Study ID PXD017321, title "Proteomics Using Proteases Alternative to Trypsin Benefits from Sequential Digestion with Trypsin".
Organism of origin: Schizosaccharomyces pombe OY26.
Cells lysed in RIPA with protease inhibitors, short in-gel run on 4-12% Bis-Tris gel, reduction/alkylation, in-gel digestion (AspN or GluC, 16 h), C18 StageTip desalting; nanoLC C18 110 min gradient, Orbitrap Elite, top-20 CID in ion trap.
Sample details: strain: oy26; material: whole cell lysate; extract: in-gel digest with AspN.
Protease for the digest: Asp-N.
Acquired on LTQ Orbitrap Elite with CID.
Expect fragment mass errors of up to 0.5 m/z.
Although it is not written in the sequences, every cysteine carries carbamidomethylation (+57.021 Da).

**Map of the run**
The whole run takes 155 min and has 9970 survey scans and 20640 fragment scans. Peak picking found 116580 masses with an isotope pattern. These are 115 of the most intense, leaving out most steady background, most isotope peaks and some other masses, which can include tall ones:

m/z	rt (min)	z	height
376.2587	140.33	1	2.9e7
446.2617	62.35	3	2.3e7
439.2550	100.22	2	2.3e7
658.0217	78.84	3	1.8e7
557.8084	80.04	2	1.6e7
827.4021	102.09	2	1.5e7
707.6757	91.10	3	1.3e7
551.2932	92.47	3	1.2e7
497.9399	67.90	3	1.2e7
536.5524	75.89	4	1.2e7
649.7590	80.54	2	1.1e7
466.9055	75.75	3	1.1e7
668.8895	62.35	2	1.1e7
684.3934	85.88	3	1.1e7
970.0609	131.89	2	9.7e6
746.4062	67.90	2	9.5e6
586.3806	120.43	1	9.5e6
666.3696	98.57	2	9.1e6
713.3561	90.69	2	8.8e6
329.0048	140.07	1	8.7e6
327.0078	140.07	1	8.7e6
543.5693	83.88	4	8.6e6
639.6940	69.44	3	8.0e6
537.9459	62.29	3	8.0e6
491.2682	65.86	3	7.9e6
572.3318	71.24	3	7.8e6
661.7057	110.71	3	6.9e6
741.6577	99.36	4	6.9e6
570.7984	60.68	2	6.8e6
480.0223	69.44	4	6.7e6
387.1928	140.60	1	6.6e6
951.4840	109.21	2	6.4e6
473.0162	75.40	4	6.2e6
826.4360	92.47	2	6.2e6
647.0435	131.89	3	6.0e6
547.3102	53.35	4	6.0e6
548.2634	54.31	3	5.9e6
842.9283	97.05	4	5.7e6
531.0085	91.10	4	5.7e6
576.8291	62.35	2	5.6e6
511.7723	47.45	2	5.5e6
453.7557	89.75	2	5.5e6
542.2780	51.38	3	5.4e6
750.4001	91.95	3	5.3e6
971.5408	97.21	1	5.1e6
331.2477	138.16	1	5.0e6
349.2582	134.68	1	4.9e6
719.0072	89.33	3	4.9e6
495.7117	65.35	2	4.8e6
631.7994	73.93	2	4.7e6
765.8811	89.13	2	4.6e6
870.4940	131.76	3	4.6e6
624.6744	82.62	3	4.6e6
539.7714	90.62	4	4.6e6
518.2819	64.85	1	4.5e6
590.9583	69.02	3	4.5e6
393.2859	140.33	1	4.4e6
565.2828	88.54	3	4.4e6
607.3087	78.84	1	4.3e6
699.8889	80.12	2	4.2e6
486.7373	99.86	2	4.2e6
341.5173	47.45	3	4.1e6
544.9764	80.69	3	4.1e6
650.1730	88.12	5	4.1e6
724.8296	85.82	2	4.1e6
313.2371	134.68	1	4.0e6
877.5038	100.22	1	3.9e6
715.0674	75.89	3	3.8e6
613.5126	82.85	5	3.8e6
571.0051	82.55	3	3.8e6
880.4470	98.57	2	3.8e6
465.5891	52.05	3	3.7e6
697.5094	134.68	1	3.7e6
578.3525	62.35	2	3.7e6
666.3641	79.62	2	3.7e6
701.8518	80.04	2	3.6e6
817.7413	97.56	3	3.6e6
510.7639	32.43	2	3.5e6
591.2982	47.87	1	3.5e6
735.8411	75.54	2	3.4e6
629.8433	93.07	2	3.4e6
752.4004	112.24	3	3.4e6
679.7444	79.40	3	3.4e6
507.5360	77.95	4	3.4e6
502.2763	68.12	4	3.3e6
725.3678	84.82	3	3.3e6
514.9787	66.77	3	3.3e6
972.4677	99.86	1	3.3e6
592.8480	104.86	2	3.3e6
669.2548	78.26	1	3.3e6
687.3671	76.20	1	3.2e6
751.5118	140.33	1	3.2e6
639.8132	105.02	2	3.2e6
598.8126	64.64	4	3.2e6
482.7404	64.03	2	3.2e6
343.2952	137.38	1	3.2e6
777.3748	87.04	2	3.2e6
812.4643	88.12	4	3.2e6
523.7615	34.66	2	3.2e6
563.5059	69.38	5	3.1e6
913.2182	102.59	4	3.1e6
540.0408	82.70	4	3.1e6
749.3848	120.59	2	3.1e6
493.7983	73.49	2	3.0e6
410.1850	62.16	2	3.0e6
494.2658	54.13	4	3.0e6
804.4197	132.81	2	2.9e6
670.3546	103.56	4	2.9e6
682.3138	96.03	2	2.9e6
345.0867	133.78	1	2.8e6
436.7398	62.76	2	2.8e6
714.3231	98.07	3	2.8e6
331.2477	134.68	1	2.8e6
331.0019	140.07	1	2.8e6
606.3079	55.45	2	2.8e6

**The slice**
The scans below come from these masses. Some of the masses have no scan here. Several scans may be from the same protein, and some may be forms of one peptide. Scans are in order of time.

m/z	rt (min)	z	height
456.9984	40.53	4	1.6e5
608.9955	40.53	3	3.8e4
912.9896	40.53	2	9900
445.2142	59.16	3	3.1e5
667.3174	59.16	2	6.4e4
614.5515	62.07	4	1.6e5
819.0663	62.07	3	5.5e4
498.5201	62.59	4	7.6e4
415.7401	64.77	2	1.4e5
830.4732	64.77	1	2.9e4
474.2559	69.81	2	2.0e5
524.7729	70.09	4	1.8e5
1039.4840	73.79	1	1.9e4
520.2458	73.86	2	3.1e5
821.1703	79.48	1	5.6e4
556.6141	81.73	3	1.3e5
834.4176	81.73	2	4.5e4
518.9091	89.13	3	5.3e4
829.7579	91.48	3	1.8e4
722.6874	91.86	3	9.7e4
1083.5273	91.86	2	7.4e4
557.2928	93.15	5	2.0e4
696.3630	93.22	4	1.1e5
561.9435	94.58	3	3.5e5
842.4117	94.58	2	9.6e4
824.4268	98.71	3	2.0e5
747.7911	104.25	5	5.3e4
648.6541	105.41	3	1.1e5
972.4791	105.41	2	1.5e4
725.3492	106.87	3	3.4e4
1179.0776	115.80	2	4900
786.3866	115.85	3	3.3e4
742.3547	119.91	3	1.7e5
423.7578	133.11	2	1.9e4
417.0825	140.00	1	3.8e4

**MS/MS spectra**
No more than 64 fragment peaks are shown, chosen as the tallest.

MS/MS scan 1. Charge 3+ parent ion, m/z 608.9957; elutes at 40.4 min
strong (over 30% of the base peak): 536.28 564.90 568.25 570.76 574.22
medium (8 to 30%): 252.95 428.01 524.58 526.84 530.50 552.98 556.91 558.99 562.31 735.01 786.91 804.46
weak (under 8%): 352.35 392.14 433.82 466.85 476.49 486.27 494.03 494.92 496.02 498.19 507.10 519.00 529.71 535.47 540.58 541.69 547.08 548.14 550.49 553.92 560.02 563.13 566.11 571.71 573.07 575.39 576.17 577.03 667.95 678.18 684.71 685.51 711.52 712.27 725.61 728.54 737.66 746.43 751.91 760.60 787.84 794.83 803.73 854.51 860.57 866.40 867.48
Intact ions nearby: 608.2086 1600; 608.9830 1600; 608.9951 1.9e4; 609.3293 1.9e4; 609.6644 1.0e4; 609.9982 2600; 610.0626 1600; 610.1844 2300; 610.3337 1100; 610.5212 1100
Ions assigned: {"y7": 746.43, "y14²⁺": 786.91, "y15³⁺ +H": 570.76, "b2 +DH": 252.95, "b7": 854.51, "b7²⁺": 428.01, "b14³⁺": 536.28, "b15³⁺ +I": 574.22}
ID: DHVFRQAPKPKNTSIS
Confidence in the match: 90%

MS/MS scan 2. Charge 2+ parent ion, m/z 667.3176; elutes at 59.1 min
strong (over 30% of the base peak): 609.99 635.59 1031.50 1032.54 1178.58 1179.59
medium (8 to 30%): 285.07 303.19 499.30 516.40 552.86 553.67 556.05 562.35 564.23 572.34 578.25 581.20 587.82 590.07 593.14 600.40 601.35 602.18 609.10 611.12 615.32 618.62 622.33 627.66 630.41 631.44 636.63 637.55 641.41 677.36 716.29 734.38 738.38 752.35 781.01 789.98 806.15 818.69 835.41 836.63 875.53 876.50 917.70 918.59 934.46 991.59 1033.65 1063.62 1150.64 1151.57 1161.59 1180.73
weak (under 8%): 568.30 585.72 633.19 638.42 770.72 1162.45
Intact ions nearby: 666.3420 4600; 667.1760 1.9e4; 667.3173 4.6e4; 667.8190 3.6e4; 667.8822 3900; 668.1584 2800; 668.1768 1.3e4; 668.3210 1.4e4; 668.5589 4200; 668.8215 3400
Ions assigned: {"y2 +FH": 303.19, "y5 +PYN": 677.36, "y6 +G": 734.38, "y7 +T": 835.41, "y8 +R": 991.59, "y9²⁺ +L": 552.86, "y10²⁺ +N": 609.99, "b4": 499.30, "b5 +T": 600.40, "b9": 1031.50, "b10 +F": 1178.58, "y2-H2O": 285.07, "y4-H2O": 562.35, "b10-NH3": 1161.59, "a5": 572.34, "a10": 1150.64, "b9 isotope": 1032.54, "b10-NH3 isotope": 1162.45, "b10 isotope": 1179.59}
ID: DNLRTGPYNFH
Confidence in the match: 99%

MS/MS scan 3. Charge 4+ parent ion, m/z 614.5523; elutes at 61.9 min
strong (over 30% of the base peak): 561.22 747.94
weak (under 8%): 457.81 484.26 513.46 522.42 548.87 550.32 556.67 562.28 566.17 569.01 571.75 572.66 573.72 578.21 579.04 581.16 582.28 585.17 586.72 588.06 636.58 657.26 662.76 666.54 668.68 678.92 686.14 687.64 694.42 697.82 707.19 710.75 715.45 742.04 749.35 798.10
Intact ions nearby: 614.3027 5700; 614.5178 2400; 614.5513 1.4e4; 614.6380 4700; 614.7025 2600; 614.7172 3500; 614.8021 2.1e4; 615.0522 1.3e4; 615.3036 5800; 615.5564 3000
Ions assigned: {"y9²⁺": 522.42, "y10²⁺ +V": 571.75, "y11²⁺ +E": 636.58, "y12²⁺ +V": 686.14, "y19³⁺": 747.94}
ID: DVPEEKEEEVEVEVKTPNARE
Confidence in the match: 99%

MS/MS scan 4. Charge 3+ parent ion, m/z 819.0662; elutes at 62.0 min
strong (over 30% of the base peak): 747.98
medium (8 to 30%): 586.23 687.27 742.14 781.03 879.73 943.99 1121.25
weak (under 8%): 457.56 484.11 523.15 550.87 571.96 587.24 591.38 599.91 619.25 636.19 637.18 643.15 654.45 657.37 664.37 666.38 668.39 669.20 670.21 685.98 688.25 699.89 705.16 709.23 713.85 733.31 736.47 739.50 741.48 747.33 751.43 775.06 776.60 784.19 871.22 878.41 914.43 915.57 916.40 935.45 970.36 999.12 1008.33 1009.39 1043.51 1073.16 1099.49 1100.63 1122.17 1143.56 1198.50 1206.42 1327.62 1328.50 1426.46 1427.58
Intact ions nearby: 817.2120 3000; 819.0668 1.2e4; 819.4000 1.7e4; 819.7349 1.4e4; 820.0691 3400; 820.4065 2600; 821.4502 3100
The same neutral mass as scan 3, in a different charge state and at about the same time. Shared peaks include that scan's y10²⁺, y11²⁺, y12²⁺ and y19³⁺.
Ions assigned: {"y5": 586.23, "y6 +T": 687.27, "y8 +VK": 914.43, "y9 +E": 1043.51, "y10²⁺ +V": 571.96, "y11²⁺ +E": 636.19, "y12²⁺ +V": 685.98, "y15²⁺ +EEE": 879.73, "y19²⁺": 1121.25, "y19³⁺": 747.98, "y20³⁺ +V": 781.03, "y6-H2O": 669.20, "y13-H2O²⁺": 741.48, "y17-H2O²⁺": 999.12, "y5 isotope": 587.24, "y6 isotope": 688.25, "y8 isotope": 915.57}
ID: DVPEEKEEEVEVEVKTPNARE
Confidence in the match: 99%

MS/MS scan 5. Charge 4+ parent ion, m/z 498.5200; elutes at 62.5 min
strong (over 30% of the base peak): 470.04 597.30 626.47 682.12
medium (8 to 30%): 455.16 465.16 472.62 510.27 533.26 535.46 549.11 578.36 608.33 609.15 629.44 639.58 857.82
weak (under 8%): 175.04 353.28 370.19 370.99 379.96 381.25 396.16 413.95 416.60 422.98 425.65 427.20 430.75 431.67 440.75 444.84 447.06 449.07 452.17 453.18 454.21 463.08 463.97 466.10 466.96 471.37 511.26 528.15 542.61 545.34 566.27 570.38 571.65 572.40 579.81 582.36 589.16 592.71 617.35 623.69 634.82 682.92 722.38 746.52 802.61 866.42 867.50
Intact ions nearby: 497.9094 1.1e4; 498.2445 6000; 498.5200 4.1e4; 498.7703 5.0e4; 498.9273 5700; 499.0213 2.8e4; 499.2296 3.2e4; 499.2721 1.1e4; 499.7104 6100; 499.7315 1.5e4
Ions assigned: {"y4": 510.27, "y9²⁺": 579.81, "y10²⁺ +G": 608.33, "y11²⁺ +F": 682.12, "y11³⁺": 455.16, "y13²⁺ +IK": 802.61, "y13³⁺": 535.46, "y15³⁺ +GK": 597.30, "y16³⁺ +S": 626.47, "b6": 629.44, "b14³⁺": 549.11, "b4-H2O": 370.19, "b9-H2O²⁺": 472.62, "a2": 175.04, "y14³⁺ or b15³⁺": 578.36}
ID: DSGKIKFGERYTVYSIK
Confidence in the match: 99%

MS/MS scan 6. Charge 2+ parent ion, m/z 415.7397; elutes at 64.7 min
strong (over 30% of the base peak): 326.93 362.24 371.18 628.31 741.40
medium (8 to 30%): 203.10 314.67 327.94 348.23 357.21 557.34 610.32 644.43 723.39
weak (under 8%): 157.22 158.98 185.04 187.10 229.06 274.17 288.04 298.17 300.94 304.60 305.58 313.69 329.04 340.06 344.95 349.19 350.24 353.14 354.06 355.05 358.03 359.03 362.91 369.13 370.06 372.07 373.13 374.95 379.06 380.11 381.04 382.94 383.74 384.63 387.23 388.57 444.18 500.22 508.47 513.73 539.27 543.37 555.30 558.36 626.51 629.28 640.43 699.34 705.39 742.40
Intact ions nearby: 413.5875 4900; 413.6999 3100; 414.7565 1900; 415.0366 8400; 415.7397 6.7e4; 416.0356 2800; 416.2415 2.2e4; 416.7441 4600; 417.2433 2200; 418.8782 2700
Ions assigned: {"y2 +LA": 203.10, "y4 +LA": 387.23, "y5 +R": 543.37, "y6 +T": 644.43, "b2 +DA": 187.10, "b4 +TR": 444.18, "b5 +L": 557.34, "b6 +A": 628.31, "b6²⁺": 314.67, "b7 +L": 741.40, "b7²⁺": 371.18, "b6-H2O": 610.32, "b7-H2O": 723.39, "a2": 158.98, "b5 isotope": 558.36, "b6 isotope": 629.28, "b7 isotope": 742.40}
ID: DATRLALA
Confidence in the match: 99%

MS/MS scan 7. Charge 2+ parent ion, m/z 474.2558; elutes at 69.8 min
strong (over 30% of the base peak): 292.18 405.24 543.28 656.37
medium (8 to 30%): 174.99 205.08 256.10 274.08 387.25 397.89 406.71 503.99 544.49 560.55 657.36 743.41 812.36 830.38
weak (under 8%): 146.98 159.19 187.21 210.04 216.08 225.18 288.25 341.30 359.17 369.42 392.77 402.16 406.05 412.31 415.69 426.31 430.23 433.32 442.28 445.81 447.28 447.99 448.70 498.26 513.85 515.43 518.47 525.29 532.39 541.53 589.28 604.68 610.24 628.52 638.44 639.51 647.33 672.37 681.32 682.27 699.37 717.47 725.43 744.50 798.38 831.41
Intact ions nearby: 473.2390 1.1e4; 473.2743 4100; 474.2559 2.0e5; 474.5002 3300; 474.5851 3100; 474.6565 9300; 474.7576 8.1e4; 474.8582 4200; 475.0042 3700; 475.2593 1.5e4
Ions assigned: {"y2 +SV": 205.08, "y3 +S": 292.18, "y4 +I": 405.24, "y6 +AI": 589.28, "y7 +K": 717.47, "b3 +DDK": 359.17, "b4 +A": 430.23, "b5 +I": 543.28, "b6 +I": 656.37, "b7 +S": 743.41, "b8 +S": 830.38, "y2-H2O": 187.21, "y3-H2O": 274.08, "y4-H2O": 387.25, "y7-H2O": 699.37, "b5-H2O": 525.29, "b6-H2O": 638.44, "b7-H2O": 725.43, "b8-H2O": 812.36, "a4": 402.16, "y4 isotope": 406.05, "b6-H2O isotope": 639.51, "b6 isotope": 657.36, "b7 isotope": 744.50, "b8 isotope": 831.41}
ID: DDKAIISSV
Confidence in the match: 99%

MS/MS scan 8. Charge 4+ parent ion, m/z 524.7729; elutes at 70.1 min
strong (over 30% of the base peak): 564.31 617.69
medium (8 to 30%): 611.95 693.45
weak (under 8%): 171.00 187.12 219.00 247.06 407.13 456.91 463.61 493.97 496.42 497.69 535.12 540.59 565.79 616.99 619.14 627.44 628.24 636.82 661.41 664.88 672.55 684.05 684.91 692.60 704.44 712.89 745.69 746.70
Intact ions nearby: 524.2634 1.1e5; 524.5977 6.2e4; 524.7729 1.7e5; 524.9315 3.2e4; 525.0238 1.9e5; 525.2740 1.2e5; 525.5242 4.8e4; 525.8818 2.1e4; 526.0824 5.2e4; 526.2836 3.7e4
Ions assigned: {"y14³⁺": 564.31, "y15³⁺ +C": 617.69, "b3 +DMC": 407.13, "a2": 219.00}
ID: DMCAEFLCKKLKIQSPK
Confidence in the match: 90%

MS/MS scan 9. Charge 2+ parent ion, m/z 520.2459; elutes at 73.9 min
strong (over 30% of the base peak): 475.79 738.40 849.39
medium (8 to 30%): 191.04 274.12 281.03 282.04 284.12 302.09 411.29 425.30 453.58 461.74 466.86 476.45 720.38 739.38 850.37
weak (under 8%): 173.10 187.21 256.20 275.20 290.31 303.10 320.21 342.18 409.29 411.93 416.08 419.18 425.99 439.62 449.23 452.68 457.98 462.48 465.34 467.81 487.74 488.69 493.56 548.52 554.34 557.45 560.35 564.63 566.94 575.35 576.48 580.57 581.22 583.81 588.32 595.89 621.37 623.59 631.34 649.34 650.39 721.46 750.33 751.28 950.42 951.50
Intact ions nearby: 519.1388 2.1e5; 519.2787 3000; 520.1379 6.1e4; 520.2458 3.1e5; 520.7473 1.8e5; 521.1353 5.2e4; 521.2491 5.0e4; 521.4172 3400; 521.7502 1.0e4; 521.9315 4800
Ions assigned: {"y2 +TA": 191.04, "y4 +EV": 419.18, "y5 +R": 575.35, "y6 +Y": 738.40, "b2 +DW": 302.09, "b4 +YR": 621.37, "b5 +E": 750.33, "b6 +V": 849.39, "b6²⁺": 425.30, "b7 +T": 950.42, "b7²⁺": 475.79, "y2-H2O": 173.10, "y6-H2O": 720.38, "b2-H2O": 284.12, "b7-H2O²⁺": 466.86, "a2": 274.12, "y6-H2O isotope": 721.46, "y6 isotope": 739.38, "b5 isotope": 751.28, "b6 isotope": 850.37, "b7 isotope": 951.50}
ID: DWYREVTA
Confidence in the match: 99%

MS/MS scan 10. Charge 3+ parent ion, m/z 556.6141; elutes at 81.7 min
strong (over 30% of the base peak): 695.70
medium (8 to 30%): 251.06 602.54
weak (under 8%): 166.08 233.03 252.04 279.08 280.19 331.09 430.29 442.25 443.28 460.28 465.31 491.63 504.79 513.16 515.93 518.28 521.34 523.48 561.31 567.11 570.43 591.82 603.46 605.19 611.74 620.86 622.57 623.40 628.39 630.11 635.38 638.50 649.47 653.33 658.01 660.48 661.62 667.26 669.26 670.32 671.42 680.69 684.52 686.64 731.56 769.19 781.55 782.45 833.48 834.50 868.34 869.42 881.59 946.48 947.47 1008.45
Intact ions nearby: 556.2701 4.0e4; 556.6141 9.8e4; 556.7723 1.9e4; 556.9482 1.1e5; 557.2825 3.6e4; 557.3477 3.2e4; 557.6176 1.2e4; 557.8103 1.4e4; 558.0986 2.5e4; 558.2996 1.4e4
Ions assigned: {"y5": 561.31, "y7 +AV": 731.56, "y8²⁺ +K": 430.29, "y9²⁺ +W": 523.48, "y10²⁺ +S": 567.11, "y11²⁺ +A": 602.54, "y13²⁺ +GE": 695.70, "b2 +DY": 279.08, "b9²⁺": 504.79, "b14²⁺": 769.19, "y4-H2O": 442.25, "a2": 251.06}
ID: DYGEASWKAVTEKAL
Confidence in the match: 99%

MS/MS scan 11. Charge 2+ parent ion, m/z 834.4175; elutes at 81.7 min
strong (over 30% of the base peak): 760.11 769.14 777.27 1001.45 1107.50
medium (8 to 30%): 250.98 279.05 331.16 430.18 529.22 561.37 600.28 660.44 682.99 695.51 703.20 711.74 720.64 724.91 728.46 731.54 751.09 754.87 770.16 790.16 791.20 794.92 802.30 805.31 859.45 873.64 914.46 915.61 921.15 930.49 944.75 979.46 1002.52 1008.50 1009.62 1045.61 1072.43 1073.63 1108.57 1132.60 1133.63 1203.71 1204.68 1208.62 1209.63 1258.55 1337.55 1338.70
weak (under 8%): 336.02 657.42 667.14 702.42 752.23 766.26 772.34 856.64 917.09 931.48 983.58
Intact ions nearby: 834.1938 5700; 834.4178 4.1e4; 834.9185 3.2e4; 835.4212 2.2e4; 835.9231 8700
The same neutral mass as scan 10, at another charge and at about the same time. The peaks in common include that scan's b2, b14²⁺, y5, y7, y8²⁺ and y13²⁺.
Ions assigned: {"y3 +KAL": 331.16, "y5 +TE": 561.37, "y6 +V": 660.44, "y7 +A": 731.54, "y8 +K": 859.45, "y8²⁺": 430.18, "y9 +W": 1045.61, "y10 +S": 1132.60, "y11 +A": 1203.71, "y12²⁺ +E": 667.14, "y13²⁺ +G": 695.51, "y14²⁺ +Y": 777.27, "b2 +DY": 279.05, "b3 +G": 336.02, "b9": 1008.50, "b10 +V": 1107.50, "b11 +T": 1208.62, "b12 +E": 1337.55, "b14²⁺ +KA": 769.14, "b7-H2O": 791.20, "b9 isotope": 1009.62, "b10 isotope": 1108.57, "y10 isotope": 1133.63, "y11 isotope": 1204.68, "b11 isotope": 1209.63, "b12 isotope": 1338.70}
ID: DYGEASWKAVTEKAL
Confidence in the match: 99%

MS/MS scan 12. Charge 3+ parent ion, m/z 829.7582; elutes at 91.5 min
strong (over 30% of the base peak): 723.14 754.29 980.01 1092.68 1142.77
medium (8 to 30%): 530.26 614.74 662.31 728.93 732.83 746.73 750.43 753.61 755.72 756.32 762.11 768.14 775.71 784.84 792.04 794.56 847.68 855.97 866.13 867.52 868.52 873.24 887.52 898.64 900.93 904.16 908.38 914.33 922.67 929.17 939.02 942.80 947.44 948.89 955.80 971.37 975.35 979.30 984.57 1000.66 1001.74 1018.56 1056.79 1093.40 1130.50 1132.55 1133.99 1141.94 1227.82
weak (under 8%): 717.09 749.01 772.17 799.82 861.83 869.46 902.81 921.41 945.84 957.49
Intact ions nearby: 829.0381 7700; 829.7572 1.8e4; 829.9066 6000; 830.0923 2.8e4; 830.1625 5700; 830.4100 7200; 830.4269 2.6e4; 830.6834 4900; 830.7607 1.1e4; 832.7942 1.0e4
Ions assigned: {"y4": 530.26, "y9": 1132.55, "b6": 662.31, "b9 +PGA": 887.52, "b10 +L": 1000.66, "b17²⁺": 929.17, "b20²⁺ +TPE": 1092.68}
ID: DVYGKVPGALNIKPEQM[+15.9949]TPEVW
Confidence in the match: 90%

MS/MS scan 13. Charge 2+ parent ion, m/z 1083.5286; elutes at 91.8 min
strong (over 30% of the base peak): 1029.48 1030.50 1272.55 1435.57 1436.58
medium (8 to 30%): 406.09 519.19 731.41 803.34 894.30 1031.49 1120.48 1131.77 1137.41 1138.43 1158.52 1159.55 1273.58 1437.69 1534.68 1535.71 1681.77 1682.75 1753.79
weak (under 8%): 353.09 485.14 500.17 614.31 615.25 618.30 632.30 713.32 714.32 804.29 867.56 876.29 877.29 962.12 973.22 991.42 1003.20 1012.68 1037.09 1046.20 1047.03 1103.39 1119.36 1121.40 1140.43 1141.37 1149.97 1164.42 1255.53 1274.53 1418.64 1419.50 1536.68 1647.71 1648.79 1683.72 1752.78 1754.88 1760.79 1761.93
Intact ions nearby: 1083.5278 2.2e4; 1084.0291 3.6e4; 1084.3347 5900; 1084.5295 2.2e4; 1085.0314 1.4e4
Ions assigned: {"y4": 406.09, "y5 +I": 519.19, "y6 +V": 618.30, "y8 +GQ": 803.34, "y10 +PE": 1029.48, "y11 +E": 1158.52, "y12 +N": 1272.55, "y13 +Y": 1435.57, "y14 +V": 1534.68, "y15 +F": 1681.77, "y16 +A": 1752.78, "y18²⁺ +GL": 962.12, "b5": 485.14, "b6 +F": 632.30, "b7 +V": 731.41, "b8 +Y": 894.30, "b10 +NE": 1137.41, "b15": 1647.71, "b16 +I": 1760.79, "y11-H2O": 1140.43, "y12-NH3": 1255.53, "y13-NH3": 1418.64, "b6-H2O": 614.31, "b7-H2O": 713.32, "b8-H2O": 876.29, "b9-NH3": 991.42, "b10-H2O": 1119.36, "b10-NH3": 1120.48, "y8 isotope": 804.29, "y10 isotope": 1030.50, "b10-NH3 isotope": 1121.40, "b10 isotope": 1138.43, "y11-H2O isotope": 1141.37, "y11 isotope": 1159.55, "y12 isotope": 1273.58, "y13-NH3 isotope": 1419.50, "y13 isotope": 1436.58, "y14 isotope": 1535.71, "b15 isotope": 1648.79, "y15 isotope": 1682.75, "y16 isotope": 1753.79, "b16 isotope": 1761.93}
ID: DQGLAFVYNEPEGQVISRSG
Confidence in the match: 99%

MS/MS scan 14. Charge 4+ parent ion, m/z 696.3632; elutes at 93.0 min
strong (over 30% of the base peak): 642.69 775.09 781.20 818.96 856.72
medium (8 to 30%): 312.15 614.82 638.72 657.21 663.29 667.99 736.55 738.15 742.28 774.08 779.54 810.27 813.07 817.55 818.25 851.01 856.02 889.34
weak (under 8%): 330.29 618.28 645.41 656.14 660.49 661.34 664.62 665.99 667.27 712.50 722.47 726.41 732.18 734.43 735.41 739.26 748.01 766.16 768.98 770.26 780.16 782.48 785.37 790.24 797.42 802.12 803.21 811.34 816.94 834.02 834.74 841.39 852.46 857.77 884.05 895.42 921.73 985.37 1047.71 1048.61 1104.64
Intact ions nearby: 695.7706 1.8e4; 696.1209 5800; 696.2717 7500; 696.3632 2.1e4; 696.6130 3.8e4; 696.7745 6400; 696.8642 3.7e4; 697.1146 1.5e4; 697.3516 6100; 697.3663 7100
Ions assigned: {"y6": 722.47, "y13²⁺": 856.72, "y15³⁺ +KK": 657.21, "y17³⁺ +LE": 738.15, "y18³⁺ +E": 781.20, "b3 +DTL": 330.29, "b21³⁺": 889.34, "b3-H2O": 312.15, "b12-H2O²⁺": 736.55, "y12²⁺ or y18-H2O³⁺": 775.09}
ID: DTLIELEKKYQQKWQEEKAFEV
Confidence in the match: 95%

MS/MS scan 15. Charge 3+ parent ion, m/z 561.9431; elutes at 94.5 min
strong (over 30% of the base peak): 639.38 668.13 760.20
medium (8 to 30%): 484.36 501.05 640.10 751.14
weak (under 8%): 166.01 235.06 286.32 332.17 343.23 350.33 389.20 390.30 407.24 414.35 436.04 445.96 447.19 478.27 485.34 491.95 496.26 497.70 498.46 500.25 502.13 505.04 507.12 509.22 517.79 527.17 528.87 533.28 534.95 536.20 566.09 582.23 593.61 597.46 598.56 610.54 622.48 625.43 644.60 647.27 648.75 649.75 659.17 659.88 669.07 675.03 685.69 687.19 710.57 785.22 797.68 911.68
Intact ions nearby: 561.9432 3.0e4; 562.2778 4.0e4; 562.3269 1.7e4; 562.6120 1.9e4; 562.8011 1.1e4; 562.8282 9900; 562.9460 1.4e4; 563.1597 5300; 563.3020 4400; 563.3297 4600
Ions assigned: {"y1 +F": 166.01, "y3 +PS": 350.33, "y4 +G": 407.24, "y13²⁺": 785.22, "b8²⁺": 500.25, "b9²⁺ +M": 566.09, "b10²⁺ +F": 639.38, "b11²⁺ +G": 668.13, "b13²⁺ +PS": 760.20, "y3-H2O": 332.17, "y4-H2O": 389.20, "b13-H2O²⁺": 751.14}
ID: DRLSREIEMFGPSF
Confidence in the match: 99%

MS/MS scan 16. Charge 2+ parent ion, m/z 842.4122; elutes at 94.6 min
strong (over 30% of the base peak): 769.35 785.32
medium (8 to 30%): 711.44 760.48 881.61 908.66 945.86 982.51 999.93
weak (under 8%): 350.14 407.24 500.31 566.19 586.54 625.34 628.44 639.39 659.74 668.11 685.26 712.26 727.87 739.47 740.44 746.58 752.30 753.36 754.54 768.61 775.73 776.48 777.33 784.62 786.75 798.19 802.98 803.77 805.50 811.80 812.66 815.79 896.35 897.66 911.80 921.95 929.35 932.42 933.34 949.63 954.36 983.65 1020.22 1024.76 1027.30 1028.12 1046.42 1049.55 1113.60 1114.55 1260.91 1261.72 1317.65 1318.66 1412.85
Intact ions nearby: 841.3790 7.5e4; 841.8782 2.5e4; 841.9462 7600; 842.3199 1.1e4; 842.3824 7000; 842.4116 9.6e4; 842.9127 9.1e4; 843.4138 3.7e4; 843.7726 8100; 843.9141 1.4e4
Same neutral mass as scan 15, in a different charge state and at about the same time. Recurring here: scan 15's y3, y4 and y13²⁺.
Ions assigned: {"y3 +PSF": 350.14, "y4 +G": 407.24, "y6 +MF": 685.26, "y13²⁺": 785.32, "b5": 628.44, "b6-H2O": 739.47, "b6-NH3": 740.44, "b8-NH3": 982.51, "b9-NH3": 1113.60, "b11-NH3": 1317.65, "b8-NH3 isotope": 983.65, "b9-NH3 isotope": 1114.55, "b11-NH3 isotope": 1318.66}
ID: DRLSREIEMFGPSF
Confidence in the match: 99%

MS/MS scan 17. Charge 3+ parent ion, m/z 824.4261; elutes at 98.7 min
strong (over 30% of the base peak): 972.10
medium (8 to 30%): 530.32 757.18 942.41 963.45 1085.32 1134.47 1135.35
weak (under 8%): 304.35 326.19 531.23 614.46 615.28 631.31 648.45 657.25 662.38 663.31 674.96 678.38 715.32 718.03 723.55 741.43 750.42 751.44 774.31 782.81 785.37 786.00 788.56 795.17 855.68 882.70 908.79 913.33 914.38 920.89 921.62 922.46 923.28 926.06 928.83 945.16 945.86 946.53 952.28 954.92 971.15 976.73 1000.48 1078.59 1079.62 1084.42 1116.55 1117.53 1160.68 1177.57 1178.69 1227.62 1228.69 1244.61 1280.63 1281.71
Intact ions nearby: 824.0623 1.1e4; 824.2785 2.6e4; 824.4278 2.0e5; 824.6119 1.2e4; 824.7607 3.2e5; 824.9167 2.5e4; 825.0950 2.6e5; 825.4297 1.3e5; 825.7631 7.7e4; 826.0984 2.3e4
Against scan 12, the neutral mass is about 16.00 Da lighter. Shared peaks include that scan's b6, b10 and y4. Shifted by that mass: that scan's y9 to 1116.55.
Ions assigned: {"y2 +VW": 304.35, "y4 +PE": 530.32, "y5 +T": 631.31, "y9": 1116.55, "y10 +K": 1244.61, "y17²⁺": 954.92, "y21²⁺": 1178.69, "b6": 662.38, "b10": 1000.48, "b13²⁺ +NIK": 678.38, "b16²⁺ +PEQ": 855.68, "b21²⁺": 1134.47, "b7-H2O": 741.43, "b18-NH3²⁺": 963.45, "y4 isotope": 531.23}
ID: DVYGKVPGALNIKPEQMTPEVW
Confidence in the match: 99%

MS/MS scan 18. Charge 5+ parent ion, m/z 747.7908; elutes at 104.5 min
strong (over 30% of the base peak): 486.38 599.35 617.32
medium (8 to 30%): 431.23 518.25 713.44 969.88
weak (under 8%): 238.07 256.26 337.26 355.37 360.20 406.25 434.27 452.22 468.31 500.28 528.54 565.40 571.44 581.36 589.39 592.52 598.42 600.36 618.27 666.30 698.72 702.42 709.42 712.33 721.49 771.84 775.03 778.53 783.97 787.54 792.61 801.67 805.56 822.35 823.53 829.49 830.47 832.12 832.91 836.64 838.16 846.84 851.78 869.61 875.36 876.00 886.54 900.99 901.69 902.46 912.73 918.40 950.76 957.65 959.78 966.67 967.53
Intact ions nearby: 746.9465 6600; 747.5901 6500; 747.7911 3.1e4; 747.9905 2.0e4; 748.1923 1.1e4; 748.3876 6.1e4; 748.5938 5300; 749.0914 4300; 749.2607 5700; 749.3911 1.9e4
Ions assigned: {"b8": 829.49, "b7-NH3": 713.44, "b8 isotope": 830.47}
ID: DRKSGEGVGPQEYTGIKMEVLEFPEAARKALQSI via the M+1 peak
Confidence in the match: 90%

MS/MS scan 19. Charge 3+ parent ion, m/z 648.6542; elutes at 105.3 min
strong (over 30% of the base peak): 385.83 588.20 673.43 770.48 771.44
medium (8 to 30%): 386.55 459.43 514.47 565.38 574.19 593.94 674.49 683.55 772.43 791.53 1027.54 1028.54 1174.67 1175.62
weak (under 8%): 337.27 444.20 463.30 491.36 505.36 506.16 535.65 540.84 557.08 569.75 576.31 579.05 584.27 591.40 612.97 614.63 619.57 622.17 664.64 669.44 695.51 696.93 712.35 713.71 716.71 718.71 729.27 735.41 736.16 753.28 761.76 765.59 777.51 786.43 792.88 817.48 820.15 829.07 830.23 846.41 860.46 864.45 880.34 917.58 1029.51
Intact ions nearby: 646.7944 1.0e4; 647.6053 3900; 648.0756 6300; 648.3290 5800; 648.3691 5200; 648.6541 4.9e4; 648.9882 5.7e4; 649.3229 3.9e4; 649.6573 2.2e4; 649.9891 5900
Ions assigned: {"y3 +CQR": 463.30, "y4 +L": 576.31, "y5 +P": 673.43, "y5²⁺": 337.27, "y6 +P": 770.48, "y6²⁺": 385.83, "y7 +F": 917.58, "y7²⁺": 459.43, "y8²⁺ +Y": 540.84, "b6": 777.51, "b7 +S": 864.45, "b8 +Y": 1027.54, "b8²⁺": 514.47, "b9 +F": 1174.67, "b9²⁺": 588.20, "y5 isotope": 674.49, "y6 isotope": 771.44, "b8 isotope": 1028.54, "b9 isotope": 1175.62}
ID: DAKYWLSYFPPLCQR
Confidence in the match: 99%

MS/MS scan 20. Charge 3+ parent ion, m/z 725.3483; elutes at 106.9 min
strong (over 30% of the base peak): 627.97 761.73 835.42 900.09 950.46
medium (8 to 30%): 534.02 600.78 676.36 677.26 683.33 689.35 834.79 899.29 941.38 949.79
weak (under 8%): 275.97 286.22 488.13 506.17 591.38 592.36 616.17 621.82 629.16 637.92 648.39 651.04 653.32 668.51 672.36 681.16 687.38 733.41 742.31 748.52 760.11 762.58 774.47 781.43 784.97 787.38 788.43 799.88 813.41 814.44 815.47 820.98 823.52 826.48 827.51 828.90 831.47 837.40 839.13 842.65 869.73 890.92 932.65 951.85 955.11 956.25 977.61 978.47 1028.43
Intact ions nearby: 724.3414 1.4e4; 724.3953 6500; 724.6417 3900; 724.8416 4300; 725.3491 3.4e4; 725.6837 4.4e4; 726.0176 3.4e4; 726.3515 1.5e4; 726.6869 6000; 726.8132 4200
Ions assigned: {"y8²⁺": 534.02, "y9²⁺ +D": 591.38, "y11²⁺ +GI": 676.36, "y13²⁺ +GL": 761.73, "y14²⁺ +F": 835.42, "y15²⁺ +E": 899.29, "y16²⁺ +T": 950.46, "b2 +DC": 275.97, "b5 +TEF": 653.32, "b7 +GL": 823.52, "b16²⁺": 977.61, "y16-H2O²⁺ or y16-NH3²⁺": 941.38}
ID: DCTEFGLGIDWRRSFITT
Confidence in the match: 99%

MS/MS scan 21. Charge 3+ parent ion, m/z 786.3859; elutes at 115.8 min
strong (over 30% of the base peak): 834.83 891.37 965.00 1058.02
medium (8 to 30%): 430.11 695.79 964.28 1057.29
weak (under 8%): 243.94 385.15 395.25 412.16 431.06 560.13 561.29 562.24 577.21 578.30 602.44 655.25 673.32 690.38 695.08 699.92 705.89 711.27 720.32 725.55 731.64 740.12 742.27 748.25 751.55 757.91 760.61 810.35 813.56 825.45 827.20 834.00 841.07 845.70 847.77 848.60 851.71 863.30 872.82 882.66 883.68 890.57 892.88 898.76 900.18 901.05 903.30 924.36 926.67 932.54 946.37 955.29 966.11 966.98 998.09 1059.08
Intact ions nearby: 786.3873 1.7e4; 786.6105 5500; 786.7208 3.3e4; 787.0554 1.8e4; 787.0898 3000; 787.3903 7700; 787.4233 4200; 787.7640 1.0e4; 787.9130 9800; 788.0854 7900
Ions assigned: {"y11²⁺": 602.44, "y13²⁺ +GE": 695.79, "y15²⁺ +DY": 834.83, "y16²⁺ +L": 891.37, "y17²⁺ +F": 964.28, "y18²⁺ +W": 1058.02, "b2 +DQ": 243.94, "b3 +W": 430.11, "b4 +F": 577.21, "b5 +L": 690.38, "b3 isotope": 431.06}
ID: DQWFLDYGEASWKAVTEKAL
Confidence in the match: 90%

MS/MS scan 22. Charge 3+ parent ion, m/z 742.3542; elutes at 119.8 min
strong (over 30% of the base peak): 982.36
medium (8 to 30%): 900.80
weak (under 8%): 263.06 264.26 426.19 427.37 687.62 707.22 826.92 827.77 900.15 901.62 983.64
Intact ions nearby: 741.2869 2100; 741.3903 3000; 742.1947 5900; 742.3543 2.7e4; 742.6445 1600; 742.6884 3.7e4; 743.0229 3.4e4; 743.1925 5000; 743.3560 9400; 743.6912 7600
Ions assigned: {"y2 +PF": 263.06, "y3 +Y": 426.19, "b13²⁺": 826.92, "b14²⁺ +F": 900.80, "b15²⁺ +Y": 982.36}
ID: DEALARLCREFQYFYPF
Confidence in the match: 60%

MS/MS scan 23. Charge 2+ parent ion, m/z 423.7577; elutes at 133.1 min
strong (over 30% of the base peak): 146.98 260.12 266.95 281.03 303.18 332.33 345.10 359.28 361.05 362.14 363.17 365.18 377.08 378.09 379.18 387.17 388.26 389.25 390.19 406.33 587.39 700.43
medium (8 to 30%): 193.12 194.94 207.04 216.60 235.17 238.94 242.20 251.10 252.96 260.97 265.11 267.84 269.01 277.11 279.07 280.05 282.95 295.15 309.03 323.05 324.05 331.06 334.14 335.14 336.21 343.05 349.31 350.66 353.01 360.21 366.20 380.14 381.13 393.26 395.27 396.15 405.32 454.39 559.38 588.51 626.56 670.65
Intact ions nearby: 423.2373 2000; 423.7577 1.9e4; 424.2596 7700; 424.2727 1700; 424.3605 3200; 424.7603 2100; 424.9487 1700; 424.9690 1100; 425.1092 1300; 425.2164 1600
Ions assigned: no assignments
ID: no confident match

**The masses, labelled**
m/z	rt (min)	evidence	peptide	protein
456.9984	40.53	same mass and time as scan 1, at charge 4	DHVFRQAPKPKNTSIS	lrs1
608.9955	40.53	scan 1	DHVFRQAPKPKNTSIS	lrs1
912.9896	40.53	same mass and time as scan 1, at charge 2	DHVFRQAPKPKNTSIS	lrs1
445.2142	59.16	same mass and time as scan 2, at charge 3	DNLRTGPYNFH	lrs1
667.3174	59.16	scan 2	DNLRTGPYNFH	lrs1
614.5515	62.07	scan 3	DVPEEKEEEVEVEVKTPNARE	lrs1
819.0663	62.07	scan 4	DVPEEKEEEVEVEVKTPNARE	lrs1
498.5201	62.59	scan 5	DSGKIKFGERYTVYSIK	lrs1
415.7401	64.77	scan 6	DATRLALA	lrs1
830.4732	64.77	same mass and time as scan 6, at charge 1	DATRLALA	lrs1
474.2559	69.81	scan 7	DDKAIISSV	lrs1
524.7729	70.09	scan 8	DMCAEFLCKKLKIQSPK	lrs1
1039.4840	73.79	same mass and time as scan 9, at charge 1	DWYREVTA	lrs1
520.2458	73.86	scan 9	DWYREVTA	lrs1
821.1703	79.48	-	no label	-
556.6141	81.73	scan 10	DYGEASWKAVTEKAL	lrs1
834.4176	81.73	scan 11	DYGEASWKAVTEKAL	lrs1
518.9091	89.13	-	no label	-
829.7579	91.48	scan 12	DVYGKVPGALNIKPEQM[+15.9949]TPEVW	lrs1
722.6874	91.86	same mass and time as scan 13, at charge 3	DQGLAFVYNEPEGQVISRSG	lrs1
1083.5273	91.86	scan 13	DQGLAFVYNEPEGQVISRSG	lrs1
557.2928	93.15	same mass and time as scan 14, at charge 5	DTLIELEKKYQQKWQEEKAFEV	lrs1
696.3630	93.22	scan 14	DTLIELEKKYQQKWQEEKAFEV	lrs1
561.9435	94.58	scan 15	DRLSREIEMFGPSF	lrs1
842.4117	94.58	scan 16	DRLSREIEMFGPSF	lrs1
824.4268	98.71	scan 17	DVYGKVPGALNIKPEQMTPEVW	lrs1
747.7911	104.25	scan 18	DRKSGEGVGPQEYTGIKMEVLEFPEAARKALQSI via the M+1 peak	lrs1
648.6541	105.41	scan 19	DAKYWLSYFPPLCQR	lrs1
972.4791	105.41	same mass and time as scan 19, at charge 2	DAKYWLSYFPPLCQR	lrs1
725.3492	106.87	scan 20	DCTEFGLGIDWRRSFITT	lrs1
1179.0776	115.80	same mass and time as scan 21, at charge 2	DQWFLDYGEASWKAVTEKAL	lrs1
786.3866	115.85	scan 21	DQWFLDYGEASWKAVTEKAL	lrs1
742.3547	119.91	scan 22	DEALARLCREFQYFYPF (uncertain)	lrs1, if the peptide is right
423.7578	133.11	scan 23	no label	-
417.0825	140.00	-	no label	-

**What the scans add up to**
- Scans 1, 2, 3, 4, 5, 6, 7, 8, 9, 10, 11, 12, 13, 14, 15, 16, 17, 18, 19, 20 and 21: 17 peptides of Putative leucine--tRNA ligase, cytoplasmic (lrs1, Q10490). These scans cover residues 27-48, 123-157, 198-230, 249-265, 274-307, 463-479, 524-543, 552-571, 637-674, 758-765, 803-813, 853-860 and 991-999 of its 1111 residues. Scan 22 may belong here too.